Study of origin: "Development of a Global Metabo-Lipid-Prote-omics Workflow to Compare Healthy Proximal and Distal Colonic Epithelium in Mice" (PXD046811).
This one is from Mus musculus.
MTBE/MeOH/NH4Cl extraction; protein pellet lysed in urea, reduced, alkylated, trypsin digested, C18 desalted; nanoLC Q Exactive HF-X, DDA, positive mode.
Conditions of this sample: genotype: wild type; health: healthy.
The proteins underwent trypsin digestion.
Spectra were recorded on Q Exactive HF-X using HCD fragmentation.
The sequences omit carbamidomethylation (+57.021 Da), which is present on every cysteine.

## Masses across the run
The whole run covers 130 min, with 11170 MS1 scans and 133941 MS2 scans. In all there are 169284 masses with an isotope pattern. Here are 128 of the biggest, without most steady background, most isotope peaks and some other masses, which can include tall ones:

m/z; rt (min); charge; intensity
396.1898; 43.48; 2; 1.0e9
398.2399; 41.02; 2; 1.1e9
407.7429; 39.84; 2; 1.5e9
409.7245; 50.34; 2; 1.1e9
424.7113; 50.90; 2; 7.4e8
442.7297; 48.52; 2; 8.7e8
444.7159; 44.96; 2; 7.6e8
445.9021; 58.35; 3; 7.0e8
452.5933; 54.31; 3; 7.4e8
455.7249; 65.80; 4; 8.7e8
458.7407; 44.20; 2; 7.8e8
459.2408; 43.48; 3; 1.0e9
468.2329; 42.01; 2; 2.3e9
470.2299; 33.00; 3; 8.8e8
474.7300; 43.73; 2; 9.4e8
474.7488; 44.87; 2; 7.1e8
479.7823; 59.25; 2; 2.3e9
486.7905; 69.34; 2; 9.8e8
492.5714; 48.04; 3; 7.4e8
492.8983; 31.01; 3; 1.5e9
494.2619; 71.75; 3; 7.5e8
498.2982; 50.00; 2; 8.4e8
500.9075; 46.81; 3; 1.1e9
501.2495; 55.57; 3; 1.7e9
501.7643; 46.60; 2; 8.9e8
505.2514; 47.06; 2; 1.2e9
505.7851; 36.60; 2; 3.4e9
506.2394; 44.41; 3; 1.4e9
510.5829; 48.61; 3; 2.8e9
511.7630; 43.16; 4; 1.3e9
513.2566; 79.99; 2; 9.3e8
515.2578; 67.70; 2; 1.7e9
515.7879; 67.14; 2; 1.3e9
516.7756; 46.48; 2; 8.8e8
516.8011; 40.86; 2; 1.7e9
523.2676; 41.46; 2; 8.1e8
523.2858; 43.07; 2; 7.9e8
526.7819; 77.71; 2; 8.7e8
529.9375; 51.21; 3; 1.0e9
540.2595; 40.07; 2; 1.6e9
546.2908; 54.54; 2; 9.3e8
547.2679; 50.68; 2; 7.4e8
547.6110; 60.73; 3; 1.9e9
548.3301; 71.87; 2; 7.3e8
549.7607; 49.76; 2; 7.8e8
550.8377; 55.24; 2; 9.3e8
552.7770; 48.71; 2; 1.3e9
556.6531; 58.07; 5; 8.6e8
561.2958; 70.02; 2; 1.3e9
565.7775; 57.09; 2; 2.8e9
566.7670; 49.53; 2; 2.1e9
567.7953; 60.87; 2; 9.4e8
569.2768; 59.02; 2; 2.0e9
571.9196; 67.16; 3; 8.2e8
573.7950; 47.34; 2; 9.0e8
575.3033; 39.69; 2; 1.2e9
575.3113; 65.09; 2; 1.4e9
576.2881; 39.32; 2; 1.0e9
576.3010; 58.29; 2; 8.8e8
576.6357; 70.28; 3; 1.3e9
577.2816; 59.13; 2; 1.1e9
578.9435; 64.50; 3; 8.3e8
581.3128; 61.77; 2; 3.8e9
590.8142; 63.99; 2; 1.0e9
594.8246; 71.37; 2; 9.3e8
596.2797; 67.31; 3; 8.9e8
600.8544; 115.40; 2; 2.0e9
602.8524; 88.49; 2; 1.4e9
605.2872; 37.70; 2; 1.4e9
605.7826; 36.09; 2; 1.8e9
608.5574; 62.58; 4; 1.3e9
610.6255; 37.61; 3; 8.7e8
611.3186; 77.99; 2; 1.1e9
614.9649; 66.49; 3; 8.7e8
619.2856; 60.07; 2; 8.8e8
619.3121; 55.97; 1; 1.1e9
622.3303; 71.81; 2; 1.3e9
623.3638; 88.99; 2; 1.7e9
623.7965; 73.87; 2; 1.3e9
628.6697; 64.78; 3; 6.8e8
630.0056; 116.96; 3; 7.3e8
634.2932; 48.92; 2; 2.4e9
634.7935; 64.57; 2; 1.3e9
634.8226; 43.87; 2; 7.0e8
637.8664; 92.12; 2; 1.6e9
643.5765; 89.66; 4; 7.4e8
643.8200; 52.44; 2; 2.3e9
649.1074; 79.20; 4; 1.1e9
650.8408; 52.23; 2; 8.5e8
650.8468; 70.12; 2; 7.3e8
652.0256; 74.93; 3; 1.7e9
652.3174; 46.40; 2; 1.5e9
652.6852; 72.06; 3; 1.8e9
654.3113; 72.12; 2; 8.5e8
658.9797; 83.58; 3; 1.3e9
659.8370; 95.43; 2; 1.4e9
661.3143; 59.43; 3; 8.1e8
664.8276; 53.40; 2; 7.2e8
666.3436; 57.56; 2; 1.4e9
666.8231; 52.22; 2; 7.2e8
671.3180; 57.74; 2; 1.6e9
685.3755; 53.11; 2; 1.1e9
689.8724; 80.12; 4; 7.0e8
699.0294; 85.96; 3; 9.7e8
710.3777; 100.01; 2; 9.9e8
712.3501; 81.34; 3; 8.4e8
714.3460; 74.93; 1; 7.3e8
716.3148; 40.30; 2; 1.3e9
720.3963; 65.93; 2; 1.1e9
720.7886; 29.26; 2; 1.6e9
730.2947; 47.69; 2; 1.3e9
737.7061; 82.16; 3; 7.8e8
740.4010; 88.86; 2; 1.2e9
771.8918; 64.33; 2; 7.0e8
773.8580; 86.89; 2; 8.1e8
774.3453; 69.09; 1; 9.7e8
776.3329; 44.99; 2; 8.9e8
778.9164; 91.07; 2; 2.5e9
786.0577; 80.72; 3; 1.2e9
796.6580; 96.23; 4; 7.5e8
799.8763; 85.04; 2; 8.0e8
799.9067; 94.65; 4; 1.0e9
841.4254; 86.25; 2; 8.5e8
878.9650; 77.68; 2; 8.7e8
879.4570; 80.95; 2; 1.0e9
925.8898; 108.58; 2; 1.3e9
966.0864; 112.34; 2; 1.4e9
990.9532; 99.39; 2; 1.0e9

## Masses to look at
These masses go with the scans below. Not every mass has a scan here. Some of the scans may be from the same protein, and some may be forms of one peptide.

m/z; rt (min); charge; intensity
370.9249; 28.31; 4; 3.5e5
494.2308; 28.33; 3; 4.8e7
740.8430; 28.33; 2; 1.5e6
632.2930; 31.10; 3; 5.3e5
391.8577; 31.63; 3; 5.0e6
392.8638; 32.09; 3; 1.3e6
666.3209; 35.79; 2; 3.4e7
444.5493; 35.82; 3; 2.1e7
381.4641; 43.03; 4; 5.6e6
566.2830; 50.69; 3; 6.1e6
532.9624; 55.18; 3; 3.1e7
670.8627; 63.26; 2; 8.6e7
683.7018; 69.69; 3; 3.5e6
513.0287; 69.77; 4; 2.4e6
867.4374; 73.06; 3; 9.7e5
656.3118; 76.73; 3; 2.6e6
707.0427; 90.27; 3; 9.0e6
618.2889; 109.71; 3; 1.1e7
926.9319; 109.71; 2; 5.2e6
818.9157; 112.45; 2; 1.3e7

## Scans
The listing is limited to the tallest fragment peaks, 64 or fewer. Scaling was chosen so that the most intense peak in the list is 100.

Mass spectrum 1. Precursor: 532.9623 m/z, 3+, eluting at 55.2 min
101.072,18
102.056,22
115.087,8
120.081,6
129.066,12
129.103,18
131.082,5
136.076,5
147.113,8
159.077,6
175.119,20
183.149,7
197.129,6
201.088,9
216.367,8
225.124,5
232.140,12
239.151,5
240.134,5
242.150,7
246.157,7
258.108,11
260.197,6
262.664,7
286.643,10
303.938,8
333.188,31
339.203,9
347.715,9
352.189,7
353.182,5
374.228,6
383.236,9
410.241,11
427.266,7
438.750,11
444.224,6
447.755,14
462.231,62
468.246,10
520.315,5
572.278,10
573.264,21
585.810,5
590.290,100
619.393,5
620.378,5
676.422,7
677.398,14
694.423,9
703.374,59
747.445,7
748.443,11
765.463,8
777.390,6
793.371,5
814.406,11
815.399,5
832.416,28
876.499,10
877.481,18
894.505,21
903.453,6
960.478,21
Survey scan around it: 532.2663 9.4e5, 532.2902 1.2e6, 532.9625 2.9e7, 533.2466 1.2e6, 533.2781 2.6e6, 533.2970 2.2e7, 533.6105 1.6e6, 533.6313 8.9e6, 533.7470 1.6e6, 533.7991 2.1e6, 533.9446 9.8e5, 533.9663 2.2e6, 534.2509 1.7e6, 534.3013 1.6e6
Marked peaks:
m/z 175.119: y1
m/z 246.157: y2
m/z 333.188: y3
m/z 462.231: y4
m/z 590.290: y5
m/z 703.374: y6
m/z 352.189: y6(2+)
m/z 832.416: y7
m/z 903.453: y8
m/z 960.478: y9
m/z 585.810: y11(2+)
m/z 427.266: b4
m/z 262.664: b5(2+)
m/z 694.423: b7
m/z 347.715: b7(2+)
m/z 765.463: b8
m/z 383.236: b8(2+)
m/z 894.505: b9
m/z 447.755: b9(2+)
m/z 444.224: y4-H2O
m/z 572.278: y5-H2O
m/z 573.264: y5-NH3
m/z 286.643: y5-H2O(2+)
m/z 814.406: y7-H2O
m/z 239.151: b2-H2O
m/z 240.134: b2-NH3
m/z 339.203: b3-NH3
m/z 410.241: b4-NH3
m/z 619.393: b6-H2O
m/z 620.378: b6-NH3
m/z 677.398: b7-NH3
m/z 747.445: b8-H2O
m/z 748.443: b8-NH3
m/z 374.228: b8-H2O(2+)
m/z 876.499: b9-H2O
m/z 877.481: b9-NH3
m/z 438.750: b9-H2O(2+)
m/z 101.072: a1
m/z 129.066: int GA
m/z 131.082: int SA-CO
m/z 159.077: int SA
m/z 201.088: int AE
m/z 242.150: int LQ
m/z 258.108: int QE
m/z 468.246: int PLGAE
m/z 102.056: E immonium
First choice: QKVAPLGAELQESAR
Conf.: confident, 99%
From: Apolipoprotein A-I (Apoa1, Q00623)

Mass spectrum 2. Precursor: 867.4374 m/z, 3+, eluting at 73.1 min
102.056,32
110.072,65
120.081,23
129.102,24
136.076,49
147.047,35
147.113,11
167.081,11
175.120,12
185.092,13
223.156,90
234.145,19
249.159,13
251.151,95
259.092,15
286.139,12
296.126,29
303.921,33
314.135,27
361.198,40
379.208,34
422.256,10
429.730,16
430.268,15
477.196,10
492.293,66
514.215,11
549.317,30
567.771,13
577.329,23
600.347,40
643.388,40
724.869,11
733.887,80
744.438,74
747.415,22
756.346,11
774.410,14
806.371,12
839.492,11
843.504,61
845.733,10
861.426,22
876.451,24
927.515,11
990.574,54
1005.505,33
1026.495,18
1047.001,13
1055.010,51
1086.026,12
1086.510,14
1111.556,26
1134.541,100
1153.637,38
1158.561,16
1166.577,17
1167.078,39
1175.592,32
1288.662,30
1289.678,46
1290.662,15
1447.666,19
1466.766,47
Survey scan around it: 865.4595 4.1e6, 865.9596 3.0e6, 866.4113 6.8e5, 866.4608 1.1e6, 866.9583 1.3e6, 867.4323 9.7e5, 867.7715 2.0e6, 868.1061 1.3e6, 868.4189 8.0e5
Marked peaks:
m/z 147.113: y1
m/z 234.145: y2
m/z 430.268: y4
m/z 643.388: y6
m/z 744.438: y7
m/z 843.504: y8
m/z 422.256: y8(2+)
m/z 990.574: y9
m/z 1153.637: y10
m/z 577.329: y10(2+)
m/z 1466.766: y13
m/z 733.887: y13(2+)
m/z 1026.495: y18(2+)
m/z 1055.010: y19(2+)
m/z 1111.556: y20(2+)
m/z 1175.592: y21(2+)
m/z 251.151: b2
m/z 379.208: b3
m/z 492.293: b4
m/z 549.317: b5
m/z 747.415: b7
m/z 876.451: b8
m/z 1005.505: b9
m/z 1134.541: b10
m/z 567.771: b10(2+)
m/z 1447.666: b13
m/z 1086.026: b19(2+)
m/z 129.102: y1-H2O
m/z 1166.577: y21-H2O(2+)
m/z 1167.078: y21-NH3(2+)
m/z 361.198: b3-H2O
m/z 429.730: b8-H2O(2+)
m/z 223.156: a2
m/z 861.426: precursor-H2O(3+)
m/z 167.081: int PS-H2O
m/z 185.092: int PS
m/z 259.092: int EE
m/z 296.126: int EPS-H2O
m/z 314.135: int EPS
m/z 477.196: int PSEY
m/z 102.056: E immonium
m/z 110.072: H immonium
m/z 120.081: F immonium
m/z 136.076: Y immonium
First choice: HIQIGPTEEEPSEYFVTGRPVSK
Conf.: confident, 99%
From: Synemin (Synm, Q70IV5)

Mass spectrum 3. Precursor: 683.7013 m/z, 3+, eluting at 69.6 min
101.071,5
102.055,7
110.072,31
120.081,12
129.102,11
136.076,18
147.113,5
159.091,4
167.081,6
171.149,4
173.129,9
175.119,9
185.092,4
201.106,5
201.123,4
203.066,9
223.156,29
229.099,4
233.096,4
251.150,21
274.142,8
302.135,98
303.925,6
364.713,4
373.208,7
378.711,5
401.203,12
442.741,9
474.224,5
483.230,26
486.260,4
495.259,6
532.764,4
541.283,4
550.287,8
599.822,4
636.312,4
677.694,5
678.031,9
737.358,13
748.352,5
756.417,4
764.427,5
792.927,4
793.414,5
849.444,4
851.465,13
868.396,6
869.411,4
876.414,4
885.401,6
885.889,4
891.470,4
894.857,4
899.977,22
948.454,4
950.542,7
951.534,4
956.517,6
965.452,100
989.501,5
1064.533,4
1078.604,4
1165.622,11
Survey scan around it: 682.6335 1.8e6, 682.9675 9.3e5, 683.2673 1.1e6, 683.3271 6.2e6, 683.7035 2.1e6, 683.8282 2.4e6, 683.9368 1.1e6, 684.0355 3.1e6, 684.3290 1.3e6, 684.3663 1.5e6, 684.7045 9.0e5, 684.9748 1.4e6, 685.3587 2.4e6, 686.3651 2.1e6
Marked peaks:
m/z 175.119: y1
m/z 764.427: y6
m/z 851.465: y7
m/z 950.542: y8
m/z 1165.622: y10
m/z 849.444: y15(2+)
m/z 899.977: y16(2+)
m/z 956.517: y17(2+)
m/z 251.150: b2
m/z 756.417: b7
m/z 378.711: b7(2+)
m/z 442.741: b8(2+)
m/z 486.260: b9(2+)
m/z 550.287: b10(2+)
m/z 599.822: b11(2+)
m/z 891.470: y16-NH3(2+)
m/z 541.283: b10-H2O(2+)
m/z 223.156: a2
m/z 677.694: precursor-H2O(3+)
m/z 678.031: precursor-NH3(3+)
m/z 101.071: Q immonium
m/z 102.055: E immonium
m/z 110.072: H immonium
m/z 120.081: F immonium
First choice: HITLGPHQSQVSTEVIFR
Conf.: confident, 99%
From: Synemin (Synm, Q70IV5)
Probable co-eluting peptide: SDVVPMTAENFR, charge 2, m/z 683.33; its peaks: b2 203.066, b3 302.135, b4 401.203, y5 636.312, y6 737.358, y7 868.396, y8 965.452

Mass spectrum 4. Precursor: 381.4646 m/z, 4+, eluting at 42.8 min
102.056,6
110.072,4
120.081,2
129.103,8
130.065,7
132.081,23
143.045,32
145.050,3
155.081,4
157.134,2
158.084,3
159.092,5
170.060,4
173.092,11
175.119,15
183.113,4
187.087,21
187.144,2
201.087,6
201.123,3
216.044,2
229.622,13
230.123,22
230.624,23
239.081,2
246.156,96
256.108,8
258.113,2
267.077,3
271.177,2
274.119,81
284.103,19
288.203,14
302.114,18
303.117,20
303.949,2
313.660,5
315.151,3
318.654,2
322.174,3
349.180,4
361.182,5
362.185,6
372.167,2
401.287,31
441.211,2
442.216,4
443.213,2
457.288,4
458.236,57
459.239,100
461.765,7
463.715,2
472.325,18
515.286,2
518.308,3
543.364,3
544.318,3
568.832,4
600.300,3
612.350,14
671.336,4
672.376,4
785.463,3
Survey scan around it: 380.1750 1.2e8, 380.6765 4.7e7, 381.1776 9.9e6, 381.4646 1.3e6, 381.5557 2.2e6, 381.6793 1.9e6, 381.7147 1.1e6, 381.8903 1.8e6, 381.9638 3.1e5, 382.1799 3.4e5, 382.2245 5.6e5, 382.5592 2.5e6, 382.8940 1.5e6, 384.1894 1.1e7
Marked peaks:
m/z 457.288: y4
m/z 544.318: y5
m/z 672.376: y6
m/z 785.463: y7
m/z 461.765: y8(2+)
m/z 518.308: y9(2+)
m/z 568.832: y10(2+)
m/z 612.350: y11(2+)
m/z 201.087: b2
m/z 129.103: y1-H2O
m/z 173.092: a2
m/z 102.056: E immonium
m/z 110.072: H immonium
First choice: AEVSTIHLQSPGRK
Conf.: probable, 90%
From: Synemin (Synm, Q70IV5)
Probable co-eluting peptide: LKDENAALIR, charge 3, m/z 381.56; its peaks: y1 175.119, y2 288.203, y3 401.287, y4 472.325, y5 543.364, b5 600.300, b6 671.336

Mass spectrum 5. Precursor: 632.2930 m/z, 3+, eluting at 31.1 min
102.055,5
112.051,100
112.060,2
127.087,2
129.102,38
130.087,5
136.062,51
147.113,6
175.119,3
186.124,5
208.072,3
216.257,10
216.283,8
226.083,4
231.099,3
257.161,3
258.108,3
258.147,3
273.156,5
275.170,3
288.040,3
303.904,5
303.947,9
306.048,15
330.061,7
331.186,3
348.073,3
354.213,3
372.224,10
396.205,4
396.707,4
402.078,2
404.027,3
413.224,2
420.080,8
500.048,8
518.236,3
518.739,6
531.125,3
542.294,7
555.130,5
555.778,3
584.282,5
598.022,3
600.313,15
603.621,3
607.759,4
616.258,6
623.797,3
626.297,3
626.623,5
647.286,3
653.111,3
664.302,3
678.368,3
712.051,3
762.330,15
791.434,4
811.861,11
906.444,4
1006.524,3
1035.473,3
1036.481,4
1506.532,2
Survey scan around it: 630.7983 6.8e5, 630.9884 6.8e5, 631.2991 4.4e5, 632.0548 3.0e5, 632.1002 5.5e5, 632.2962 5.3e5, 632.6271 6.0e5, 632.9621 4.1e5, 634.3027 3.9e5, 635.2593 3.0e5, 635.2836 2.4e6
Marked peaks:
m/z 147.113: y1
m/z 275.170: y2
m/z 396.205: y6(2+)
m/z 906.444: y7
m/z 1035.473: y8
m/z 518.236: y8(2+)
m/z 647.286: y10(2+)
m/z 762.330: y12(2+)
m/z 811.861: y13(2+)
m/z 273.156: b3
m/z 372.224: b4
m/z 129.102: y1-H2O
m/z 130.087: y1-NH3
m/z 257.161: y2-H2O
m/z 258.147: y2-NH3
m/z 354.213: b4-H2O
m/z 626.297: precursor-H2O(3+)
m/z 626.623: precursor-NH3(3+)
m/z 102.055: E immonium
First choice: SGKVTEEEEDMKQEQK
Conf.: confident, 99%
From: HIRA-interacting protein 3 (Hirip3, Q8BLH7)

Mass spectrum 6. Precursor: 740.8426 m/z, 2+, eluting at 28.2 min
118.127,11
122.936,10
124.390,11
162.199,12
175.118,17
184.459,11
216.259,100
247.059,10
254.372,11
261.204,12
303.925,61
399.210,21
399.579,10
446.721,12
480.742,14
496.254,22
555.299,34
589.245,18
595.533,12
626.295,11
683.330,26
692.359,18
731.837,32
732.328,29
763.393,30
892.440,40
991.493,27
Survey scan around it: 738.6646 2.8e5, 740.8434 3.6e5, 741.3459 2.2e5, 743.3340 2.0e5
Marked peaks:
m/z 175.118: y1
m/z 399.210: y3
m/z 555.299: y5
m/z 692.359: y6
m/z 763.393: y7
m/z 892.440: y8
m/z 446.721: y8(2+)
m/z 991.493: y9
m/z 496.254: y9(2+)
m/z 683.330: y13(2+)
m/z 589.245: b6
m/z 731.837: precursor-H2O(2+)
m/z 732.328: precursor-NH3(2+)
First choice: DTGSEVEAHGVSHR
Conf.: confident, 99%
From: Synemin (Synm, Q70IV5)

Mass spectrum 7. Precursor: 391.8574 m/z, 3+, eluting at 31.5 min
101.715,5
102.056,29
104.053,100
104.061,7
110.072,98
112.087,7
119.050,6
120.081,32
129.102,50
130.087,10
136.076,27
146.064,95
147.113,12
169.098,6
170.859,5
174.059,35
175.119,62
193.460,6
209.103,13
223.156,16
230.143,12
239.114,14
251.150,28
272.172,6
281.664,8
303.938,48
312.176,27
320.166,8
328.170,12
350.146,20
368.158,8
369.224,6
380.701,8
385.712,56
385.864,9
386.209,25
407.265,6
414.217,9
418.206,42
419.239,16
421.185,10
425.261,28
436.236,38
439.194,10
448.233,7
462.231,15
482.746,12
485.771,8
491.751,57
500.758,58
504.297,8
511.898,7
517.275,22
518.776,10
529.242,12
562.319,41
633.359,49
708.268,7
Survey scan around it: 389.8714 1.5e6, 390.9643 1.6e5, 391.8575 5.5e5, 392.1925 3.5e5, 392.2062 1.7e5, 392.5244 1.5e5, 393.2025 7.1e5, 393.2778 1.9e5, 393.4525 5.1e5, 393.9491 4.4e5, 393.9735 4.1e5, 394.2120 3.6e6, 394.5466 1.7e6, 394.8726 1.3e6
Marked peaks:
m/z 175.119: y1
m/z 312.176: y2
m/z 425.261: y3
m/z 562.319: y4
m/z 281.664: y4(2+)
m/z 633.359: y5
m/z 385.712: y6(2+)
m/z 436.236: y7(2+)
m/z 500.758: y8(2+)
m/z 174.059: b1
m/z 491.751: y8-H2O(2+)
m/z 146.064: a1
m/z 209.103: int HA
m/z 223.156: int HL-CO
m/z 239.114: int TH
m/z 251.150: int HL
m/z 350.146: int ETH-H2O
m/z 368.158: int ETH
m/z 439.194: int ETHA
m/z 102.056: E immonium
m/z 104.053: M immonium
m/z 110.072: H immonium
m/z 112.087: R-NH3 immonium
First choice: [Acetyl]-METHAHLHR
Conf.: confident, 99%
From: Bifunctional UDP-N-acetylglucosamine 2-epimerase/N-acetylmannosamine kinase (Gne, Q3UW64)

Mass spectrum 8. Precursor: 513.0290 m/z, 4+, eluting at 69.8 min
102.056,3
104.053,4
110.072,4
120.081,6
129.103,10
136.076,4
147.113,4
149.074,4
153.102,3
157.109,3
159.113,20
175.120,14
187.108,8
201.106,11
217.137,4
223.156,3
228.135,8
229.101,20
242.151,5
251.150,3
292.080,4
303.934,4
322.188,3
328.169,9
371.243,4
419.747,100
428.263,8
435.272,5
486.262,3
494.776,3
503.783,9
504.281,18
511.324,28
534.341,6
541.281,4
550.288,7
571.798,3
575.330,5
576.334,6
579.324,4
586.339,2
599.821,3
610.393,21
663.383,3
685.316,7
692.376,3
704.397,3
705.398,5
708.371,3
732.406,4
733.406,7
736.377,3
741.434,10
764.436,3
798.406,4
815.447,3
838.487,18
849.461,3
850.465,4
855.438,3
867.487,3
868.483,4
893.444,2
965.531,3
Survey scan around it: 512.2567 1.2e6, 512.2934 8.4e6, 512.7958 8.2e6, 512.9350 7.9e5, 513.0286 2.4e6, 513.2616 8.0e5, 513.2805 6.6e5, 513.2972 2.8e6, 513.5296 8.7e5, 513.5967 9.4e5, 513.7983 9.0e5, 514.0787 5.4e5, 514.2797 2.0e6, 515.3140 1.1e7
The same neutral mass as scan 3, at another charge and at about the same time. Recurring here: that scan's b2, b9(2+), b10(2+), b11(2+), y1, y6 and y15(2+).
Marked peaks:
m/z 175.120: y1
m/z 322.188: y2
m/z 435.272: y3
m/z 534.341: y4
m/z 663.383: y5
m/z 764.436: y6
m/z 849.461: y15(2+)
m/z 251.150: b2
m/z 486.262: b9(2+)
m/z 550.288: b10(2+)
m/z 599.821: b11(2+)
m/z 157.109: y1-H2O
m/z 541.281: b10-H2O(2+)
m/z 223.156: a2
m/z 102.056: E immonium
m/z 110.072: H immonium
m/z 120.081: F immonium
First choice: HITLGPHQSQVSTEVIFR
Conf.: probable, 90%
From: Synemin (Synm, Q70IV5)
Probable co-eluting peptide: SVPMVPPGIK, charge 2, m/z 512.80; its peaks: y1 147.113, b2 187.108, y5 511.324, y6 610.393, y7 741.434, y8 838.487

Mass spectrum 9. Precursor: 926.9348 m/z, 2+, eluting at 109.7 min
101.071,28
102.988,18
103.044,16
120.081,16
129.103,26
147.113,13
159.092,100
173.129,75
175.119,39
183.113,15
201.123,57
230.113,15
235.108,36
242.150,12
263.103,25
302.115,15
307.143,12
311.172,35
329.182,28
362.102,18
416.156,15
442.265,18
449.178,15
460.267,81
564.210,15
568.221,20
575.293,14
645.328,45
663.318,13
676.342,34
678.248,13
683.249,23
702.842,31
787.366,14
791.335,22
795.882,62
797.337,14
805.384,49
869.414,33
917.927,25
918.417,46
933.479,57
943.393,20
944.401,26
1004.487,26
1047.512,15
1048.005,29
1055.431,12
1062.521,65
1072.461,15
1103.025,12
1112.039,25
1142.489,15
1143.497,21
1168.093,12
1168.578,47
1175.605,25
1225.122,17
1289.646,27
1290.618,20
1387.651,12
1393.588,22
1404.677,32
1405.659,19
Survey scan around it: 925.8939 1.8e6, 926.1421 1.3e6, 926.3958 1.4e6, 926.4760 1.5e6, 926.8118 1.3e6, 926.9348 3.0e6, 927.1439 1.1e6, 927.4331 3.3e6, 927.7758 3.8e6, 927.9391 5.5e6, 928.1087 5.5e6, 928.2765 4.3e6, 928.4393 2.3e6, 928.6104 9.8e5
Marked peaks:
m/z 175.119: y1
m/z 460.267: y3
m/z 575.293: y4
m/z 676.342: y5
m/z 805.384: y6
m/z 933.479: y7
m/z 1062.521: y8
m/z 1175.605: y9
m/z 1289.646: y10
m/z 645.328: y10(2+)
m/z 1404.677: y11
m/z 702.842: y11(2+)
m/z 795.882: y12(2+)
m/z 869.414: y13(2+)
m/z 263.103: b2
m/z 449.178: b3
m/z 564.210: b4
m/z 678.248: b5
m/z 791.335: b6
m/z 1393.588: b11
m/z 787.366: y6-H2O
m/z 1387.651: y11-NH3
m/z 235.108: a2
m/z 917.927: precursor-H2O(2+)
m/z 918.417: precursor-NH3(2+)
m/z 302.115: int WD
m/z 416.156: int WDN
m/z 120.081: F immonium
m/z 159.092: W immonium
First choice: DFWDNLEKETDWVR
Conf.: probable, 90%
From: Apolipoprotein A-I (Apoa1, Q00623)

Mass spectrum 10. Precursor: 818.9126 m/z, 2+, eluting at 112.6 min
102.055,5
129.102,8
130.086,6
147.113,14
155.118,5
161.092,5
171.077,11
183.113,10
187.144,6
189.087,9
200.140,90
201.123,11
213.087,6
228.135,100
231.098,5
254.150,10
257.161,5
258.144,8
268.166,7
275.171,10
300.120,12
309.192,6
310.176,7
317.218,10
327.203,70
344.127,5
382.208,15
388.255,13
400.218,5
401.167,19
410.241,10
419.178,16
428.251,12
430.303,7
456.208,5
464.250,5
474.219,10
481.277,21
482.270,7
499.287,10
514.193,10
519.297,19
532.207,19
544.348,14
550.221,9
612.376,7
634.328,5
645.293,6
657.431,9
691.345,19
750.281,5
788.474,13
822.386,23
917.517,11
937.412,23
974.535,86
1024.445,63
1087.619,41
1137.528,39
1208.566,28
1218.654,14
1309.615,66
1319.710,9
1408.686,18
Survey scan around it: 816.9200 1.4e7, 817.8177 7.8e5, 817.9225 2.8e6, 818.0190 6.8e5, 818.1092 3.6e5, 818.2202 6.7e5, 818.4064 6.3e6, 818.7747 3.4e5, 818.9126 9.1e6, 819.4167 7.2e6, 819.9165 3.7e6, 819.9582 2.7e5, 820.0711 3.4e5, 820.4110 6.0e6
Marked peaks:
m/z 147.113: y1
m/z 317.218: y3
m/z 430.303: y4
m/z 544.348: y5
m/z 657.431: y6
m/z 788.474: y7
m/z 917.517: y8
m/z 974.535: y9
m/z 1087.619: y10
m/z 1218.654: y11
m/z 1319.710: y12
m/z 189.087: b2
m/z 419.178: b4
m/z 550.221: b5
m/z 129.102: y1-H2O
m/z 130.086: y1-NH3
m/z 171.077: b2-H2O
m/z 300.120: b3-H2O
m/z 401.167: b4-H2O
m/z 532.207: b5-H2O
m/z 645.293: b6-H2O
m/z 161.092: a2
m/z 102.055: E immonium
First choice: STETMIGEMINLGLK
Conf.: probable, 90%
From: Synemin (Synm, Q70IV5)
Probable co-eluting peptide: NLVTALSDMGDMLQK, charge 2, m/z 818.41; its peaks: b2 228.135, y2 275.171, b3 327.203, y3 388.255, b4 428.251, b5 499.287, y4 519.297, b6 612.376, y5 634.328, y6 691.345, y7 822.386, y8 937.412, y9 1024.445, y10 1137.528, y11 1208.566, y12 1309.615, y13 1408.686

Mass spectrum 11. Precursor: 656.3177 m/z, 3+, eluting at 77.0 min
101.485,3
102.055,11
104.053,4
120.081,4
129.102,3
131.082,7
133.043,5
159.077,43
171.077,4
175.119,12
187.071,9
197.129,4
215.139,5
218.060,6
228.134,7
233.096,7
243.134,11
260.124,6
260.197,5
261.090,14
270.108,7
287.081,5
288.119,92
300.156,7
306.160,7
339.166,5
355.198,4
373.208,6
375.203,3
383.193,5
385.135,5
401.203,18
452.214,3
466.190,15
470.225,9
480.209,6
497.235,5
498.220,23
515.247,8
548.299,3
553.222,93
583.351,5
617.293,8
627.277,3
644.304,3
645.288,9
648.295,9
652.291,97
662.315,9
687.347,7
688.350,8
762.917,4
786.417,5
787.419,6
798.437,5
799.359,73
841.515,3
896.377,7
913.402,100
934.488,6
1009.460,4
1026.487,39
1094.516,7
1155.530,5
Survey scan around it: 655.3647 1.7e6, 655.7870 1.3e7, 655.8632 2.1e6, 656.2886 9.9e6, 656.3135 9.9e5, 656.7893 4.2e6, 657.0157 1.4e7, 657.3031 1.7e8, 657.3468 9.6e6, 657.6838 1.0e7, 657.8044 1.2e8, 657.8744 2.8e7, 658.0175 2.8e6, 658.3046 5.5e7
Marked peaks: no assignments
First choice: no reliable match
Some peaks fit a peptide that may have been co-isolated: TGELNFVSCMR, charge 2, m/z 657.31; its peaks: b2 159.077, y1 175.119, b3 288.119, y2 306.160, b4 401.203, y3 466.190, b5 515.247, y4 553.222, y5 652.291, b6 662.315, y6 799.359, y7 913.402, y8 1026.487, y9 1155.530

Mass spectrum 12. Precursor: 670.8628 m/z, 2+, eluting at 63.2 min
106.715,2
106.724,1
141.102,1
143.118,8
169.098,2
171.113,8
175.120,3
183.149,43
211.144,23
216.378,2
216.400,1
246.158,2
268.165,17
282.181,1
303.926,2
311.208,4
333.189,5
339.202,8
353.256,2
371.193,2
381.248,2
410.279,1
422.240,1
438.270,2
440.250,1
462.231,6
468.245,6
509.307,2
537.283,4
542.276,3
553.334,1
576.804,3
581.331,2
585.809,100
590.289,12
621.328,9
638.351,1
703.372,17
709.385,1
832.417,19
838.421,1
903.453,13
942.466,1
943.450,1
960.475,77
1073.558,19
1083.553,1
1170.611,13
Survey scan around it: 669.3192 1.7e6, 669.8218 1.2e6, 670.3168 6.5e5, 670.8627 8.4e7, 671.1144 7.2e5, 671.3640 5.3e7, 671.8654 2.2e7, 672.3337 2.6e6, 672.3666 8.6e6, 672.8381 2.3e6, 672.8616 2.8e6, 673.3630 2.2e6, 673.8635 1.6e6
Against scan 1, this peptide measures about 256.15 Da lighter. Shared peaks include scan 1's y3, y4, y5, y6, y7, y8, y9 and y11(2+). Moved by the same mass: that scan's b4 to 171.113 (b2 here), b7 to 438.270 (b5 here), b8 to 509.307 (b6 here), b9 to 638.351 (b7 here).
Marked peaks:
m/z 175.120: y1
m/z 246.158: y2
m/z 333.189: y3
m/z 462.231: y4
m/z 590.289: y5
m/z 703.372: y6
m/z 832.417: y7
m/z 903.453: y8
m/z 960.475: y9
m/z 1073.558: y10
m/z 537.283: y10(2+)
m/z 1170.611: y11
m/z 585.809: y11(2+)
m/z 621.328: y12(2+)
m/z 171.113: b2
m/z 268.165: b3
m/z 381.248: b4
m/z 438.270: b5
m/z 509.307: b6
m/z 638.351: b7
m/z 942.466: y9-H2O
m/z 943.450: y9-NH3
m/z 576.804: y11-H2O(2+)
m/z 143.118: a2
m/z 353.256: a4
m/z 410.279: a5
m/z 141.102: int AP-CO
m/z 169.098: int AP
m/z 183.149: int PL-CO
m/z 211.144: int PL
m/z 282.181: int APL
m/z 339.202: int APLG
m/z 371.193: int ELQ
m/z 468.245: int PLGAE
m/z 581.331: int PLGAEL
First choice: VAPLGAELQESAR
Conf.: confident, 99%
From: Apolipoprotein A-I (Apoa1, Q00623)

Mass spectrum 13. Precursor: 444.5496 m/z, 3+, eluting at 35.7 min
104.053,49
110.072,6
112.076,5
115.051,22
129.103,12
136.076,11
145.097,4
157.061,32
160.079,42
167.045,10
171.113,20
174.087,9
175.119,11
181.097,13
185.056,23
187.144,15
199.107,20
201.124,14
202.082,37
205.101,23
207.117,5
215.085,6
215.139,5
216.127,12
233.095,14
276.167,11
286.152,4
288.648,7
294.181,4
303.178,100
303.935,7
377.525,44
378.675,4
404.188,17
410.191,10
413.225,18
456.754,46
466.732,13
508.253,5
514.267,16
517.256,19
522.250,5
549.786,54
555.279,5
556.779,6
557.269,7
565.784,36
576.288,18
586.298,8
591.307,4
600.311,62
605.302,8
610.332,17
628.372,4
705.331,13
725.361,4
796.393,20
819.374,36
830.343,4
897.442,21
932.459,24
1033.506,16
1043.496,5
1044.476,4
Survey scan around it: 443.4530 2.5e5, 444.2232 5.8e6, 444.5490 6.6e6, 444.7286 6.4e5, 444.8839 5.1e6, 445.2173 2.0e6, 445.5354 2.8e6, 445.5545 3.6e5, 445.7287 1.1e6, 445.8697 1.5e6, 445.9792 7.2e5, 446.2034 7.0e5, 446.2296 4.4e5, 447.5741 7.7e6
Marked peaks:
m/z 175.119: y1
m/z 276.167: y2
m/z 413.225: y3
m/z 207.117: y3(2+)
m/z 576.288: y4
m/z 288.648: y4(2+)
m/z 705.331: y5
m/z 819.374: y6
m/z 410.191: y6(2+)
m/z 932.459: y7
m/z 466.732: y7(2+)
m/z 1033.506: y8
m/z 517.256: y8(2+)
m/z 565.784: y9(2+)
m/z 377.525: y9(3+)
m/z 202.082: b2
m/z 508.253: y8-H2O(2+)
m/z 556.779: y9-H2O(2+)
m/z 557.269: y9-NH3(2+)
m/z 185.056: b2-NH3
m/z 174.087: a2
m/z 555.279: int PTLNE
m/z 110.072: H immonium
m/z 136.076: Y immonium
First choice: SNPTLNEYHTR
Conf.: confident, 99%
From: Apolipoprotein A-I (Apoa1, Q00623)

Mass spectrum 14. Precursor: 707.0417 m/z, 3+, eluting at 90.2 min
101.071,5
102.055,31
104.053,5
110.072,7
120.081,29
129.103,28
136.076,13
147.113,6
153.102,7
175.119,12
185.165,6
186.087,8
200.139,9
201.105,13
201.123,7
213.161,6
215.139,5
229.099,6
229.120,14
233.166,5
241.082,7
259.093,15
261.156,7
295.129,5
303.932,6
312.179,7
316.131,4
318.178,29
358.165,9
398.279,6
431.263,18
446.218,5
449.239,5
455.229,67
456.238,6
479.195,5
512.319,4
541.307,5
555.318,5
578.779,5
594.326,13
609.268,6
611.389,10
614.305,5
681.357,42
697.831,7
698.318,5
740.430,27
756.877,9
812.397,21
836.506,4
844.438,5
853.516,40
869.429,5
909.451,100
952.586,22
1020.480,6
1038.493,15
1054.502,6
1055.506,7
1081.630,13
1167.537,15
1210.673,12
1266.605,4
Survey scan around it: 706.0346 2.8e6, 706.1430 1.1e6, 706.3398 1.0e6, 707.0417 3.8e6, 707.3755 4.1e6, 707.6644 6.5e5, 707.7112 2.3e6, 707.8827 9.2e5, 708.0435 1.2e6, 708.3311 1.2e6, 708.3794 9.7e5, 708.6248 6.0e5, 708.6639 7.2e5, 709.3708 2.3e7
Marked peaks:
m/z 147.113: y1
m/z 261.156: y3
m/z 318.178: y4
m/z 431.263: y5
m/z 594.326: y6
m/z 681.357: y7
m/z 812.397: y8
m/z 909.451: y9
m/z 455.229: y9(2+)
m/z 1038.493: y10
m/z 1167.537: y11
m/z 1266.605: y12
m/z 200.139: b2
m/z 398.279: b4
m/z 512.319: b5
m/z 611.389: b6
m/z 740.430: b7
m/z 853.516: b8
m/z 952.586: b9
m/z 1081.630: b10
m/z 1210.673: b11
m/z 129.103: y1-H2O
m/z 1020.480: y10-H2O
m/z 185.165: int IV-CO
m/z 201.105: int PM-CO
m/z 201.123: int VE-CO
m/z 213.161: int IV
m/z 229.099: int PM
m/z 229.120: int VE
m/z 241.082: int EE-H2O
m/z 259.093: int EE
m/z 316.131: int PMS
m/z 479.195: int PMSY
m/z 102.055: E immonium
m/z 104.053: M immonium
m/z 136.076: Y immonium
First choice: AKVVNVEIVEEPMSYIGGGK
Conf.: confident, 99%
From: Synemin (Synm, Q70IV5)

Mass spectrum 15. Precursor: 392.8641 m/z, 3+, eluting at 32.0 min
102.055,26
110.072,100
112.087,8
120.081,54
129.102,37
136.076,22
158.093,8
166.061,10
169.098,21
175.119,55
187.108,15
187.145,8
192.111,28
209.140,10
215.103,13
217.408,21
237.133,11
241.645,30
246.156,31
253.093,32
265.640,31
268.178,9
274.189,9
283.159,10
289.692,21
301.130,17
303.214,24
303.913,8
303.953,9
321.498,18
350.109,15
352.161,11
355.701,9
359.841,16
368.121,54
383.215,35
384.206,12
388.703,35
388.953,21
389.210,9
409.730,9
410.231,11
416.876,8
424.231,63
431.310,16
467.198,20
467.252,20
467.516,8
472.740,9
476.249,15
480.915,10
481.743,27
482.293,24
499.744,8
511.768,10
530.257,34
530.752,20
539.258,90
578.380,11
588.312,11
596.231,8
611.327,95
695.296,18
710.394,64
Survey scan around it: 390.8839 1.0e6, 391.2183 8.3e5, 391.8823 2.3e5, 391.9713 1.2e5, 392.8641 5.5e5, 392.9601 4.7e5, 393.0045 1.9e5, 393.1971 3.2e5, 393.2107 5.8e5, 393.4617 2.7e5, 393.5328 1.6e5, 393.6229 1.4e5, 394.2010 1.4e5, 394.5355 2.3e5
Marked peaks:
m/z 175.119: y1
m/z 246.156: y2
m/z 383.215: y3
m/z 192.111: y3(2+)
m/z 241.645: y4(2+)
m/z 611.327: y5
m/z 710.394: y6
m/z 355.701: y6(2+)
m/z 424.231: y7(2+)
m/z 283.159: y7(3+)
m/z 481.743: y8(2+)
m/z 321.498: y8(3+)
m/z 539.258: y9(2+)
m/z 359.841: y9(3+)
m/z 215.103: b2
m/z 695.296: b6
m/z 158.093: y1-NH3
m/z 472.740: y8-H2O(2+)
m/z 530.257: y9-H2O(2+)
m/z 187.108: a2
m/z 209.140: int HV-CO
m/z 237.133: int HV
m/z 253.093: int DH
m/z 352.161: int DHV
m/z 368.121: int DDH
m/z 102.055: E immonium
m/z 110.072: H immonium
m/z 112.087: R-NH3 immonium
First choice: VDDHVEVHAR
Conf.: confident, 99%
From: Heat shock protein beta-6 (Hspb6, Q5EBG6)

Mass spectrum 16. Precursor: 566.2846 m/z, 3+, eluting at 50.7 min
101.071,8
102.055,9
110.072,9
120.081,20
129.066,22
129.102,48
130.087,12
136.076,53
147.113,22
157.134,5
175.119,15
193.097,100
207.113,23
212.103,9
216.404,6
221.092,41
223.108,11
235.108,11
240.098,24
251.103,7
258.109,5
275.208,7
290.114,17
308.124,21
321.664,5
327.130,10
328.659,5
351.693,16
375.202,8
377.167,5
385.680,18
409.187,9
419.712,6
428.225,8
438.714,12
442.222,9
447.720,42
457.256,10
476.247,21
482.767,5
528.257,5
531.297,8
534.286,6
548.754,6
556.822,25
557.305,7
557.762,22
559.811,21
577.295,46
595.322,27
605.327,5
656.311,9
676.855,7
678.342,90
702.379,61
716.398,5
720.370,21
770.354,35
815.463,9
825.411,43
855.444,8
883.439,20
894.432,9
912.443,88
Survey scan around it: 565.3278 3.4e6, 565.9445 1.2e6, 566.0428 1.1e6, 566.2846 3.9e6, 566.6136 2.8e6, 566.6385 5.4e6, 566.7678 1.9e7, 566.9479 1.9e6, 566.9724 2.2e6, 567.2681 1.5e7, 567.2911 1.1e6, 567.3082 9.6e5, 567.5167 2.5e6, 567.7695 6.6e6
Marked peaks:
m/z 147.113: y1
m/z 275.208: y2
m/z 482.767: y7(2+)
m/z 531.297: y8(2+)
m/z 595.322: y10(2+)
m/z 676.855: y11(2+)
m/z 720.370: y12(2+)
m/z 258.109: b2
m/z 129.102: y1-H2O
m/z 130.087: y1-NH3
m/z 240.098: b2-H2O
m/z 327.130: b3-H2O
m/z 102.055: a1
m/z 101.071: Q immonium
m/z 110.072: H immonium
m/z 120.081: F immonium
m/z 136.076: Y immonium
First choice: EQSYAGPHELYFKK
Conf.: confident, 99%
From: Bifunctional UDP-N-acetylglucosamine 2-epimerase/N-acetylmannosamine kinase (Gne, Q3UW64)
Probable co-eluting peptide: GYSFTTTAER, charge 2, m/z 566.77; its peaks: y1 175.119, b2 221.092, b3 308.124, y3 375.202, y4 476.247, y5 577.295, y6 678.342, y7 825.411, y8 912.443

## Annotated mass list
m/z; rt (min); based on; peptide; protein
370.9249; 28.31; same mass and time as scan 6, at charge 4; DTGSEVEAHGVSHR; Synm
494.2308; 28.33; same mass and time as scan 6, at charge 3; DTGSEVEAHGVSHR; Synm
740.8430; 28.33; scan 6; DTGSEVEAHGVSHR; Synm
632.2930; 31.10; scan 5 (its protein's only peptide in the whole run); SGKVTEEEEDMKQEQK; Hirip3 (rests on one peptide)
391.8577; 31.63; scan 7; [Acetyl]-METHAHLHR; Gne
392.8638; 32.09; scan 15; VDDHVEVHAR; Hspb6
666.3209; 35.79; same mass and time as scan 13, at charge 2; SNPTLNEYHTR; Apoa1
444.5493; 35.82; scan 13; SNPTLNEYHTR; Apoa1
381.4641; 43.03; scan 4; AEVSTIHLQSPGRK; Synm
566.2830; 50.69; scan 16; EQSYAGPHELYFKK; Gne
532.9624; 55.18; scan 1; QKVAPLGAELQESAR; Apoa1
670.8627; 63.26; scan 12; VAPLGAELQESAR; Apoa1
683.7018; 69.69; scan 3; HITLGPHQSQVSTEVIFR; Synm
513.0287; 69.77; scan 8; HITLGPHQSQVSTEVIFR; Synm
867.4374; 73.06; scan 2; HIQIGPTEEEPSEYFVTGRPVSK; Synm
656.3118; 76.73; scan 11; unlabelled; -
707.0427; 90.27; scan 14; AKVVNVEIVEEPMSYIGGGK; Synm
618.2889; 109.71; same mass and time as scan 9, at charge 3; DFWDNLEKETDWVR; Apoa1
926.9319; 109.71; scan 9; DFWDNLEKETDWVR; Apoa1
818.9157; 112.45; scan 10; STETMIGEMINLGLK; Synm

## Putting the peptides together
- Scans 1, 9, 12 and 13: 4 peptides of Apolipoprotein A-I (Apoa1, Q00623). These scans cover residues 93-106, 140-154 and 206-216 of its 264 residues.
- Scans 2, 3, 4, 6, 8, 10 and 14: 6 peptides of Synemin (Synm, Q70IV5). These scans cover residues 590-603, 723-737, 743-762, 1171-1188, 1393-1415 and 1468-1481 of its 1561 residues.
- Scans 7 and 16: 2 peptides of Bifunctional UDP-N-acetylglucosamine 2-epimerase/N-acetylmannosamine kinase (Gne, Q3UW64). These scans cover residues 1-23 of its 753 residues.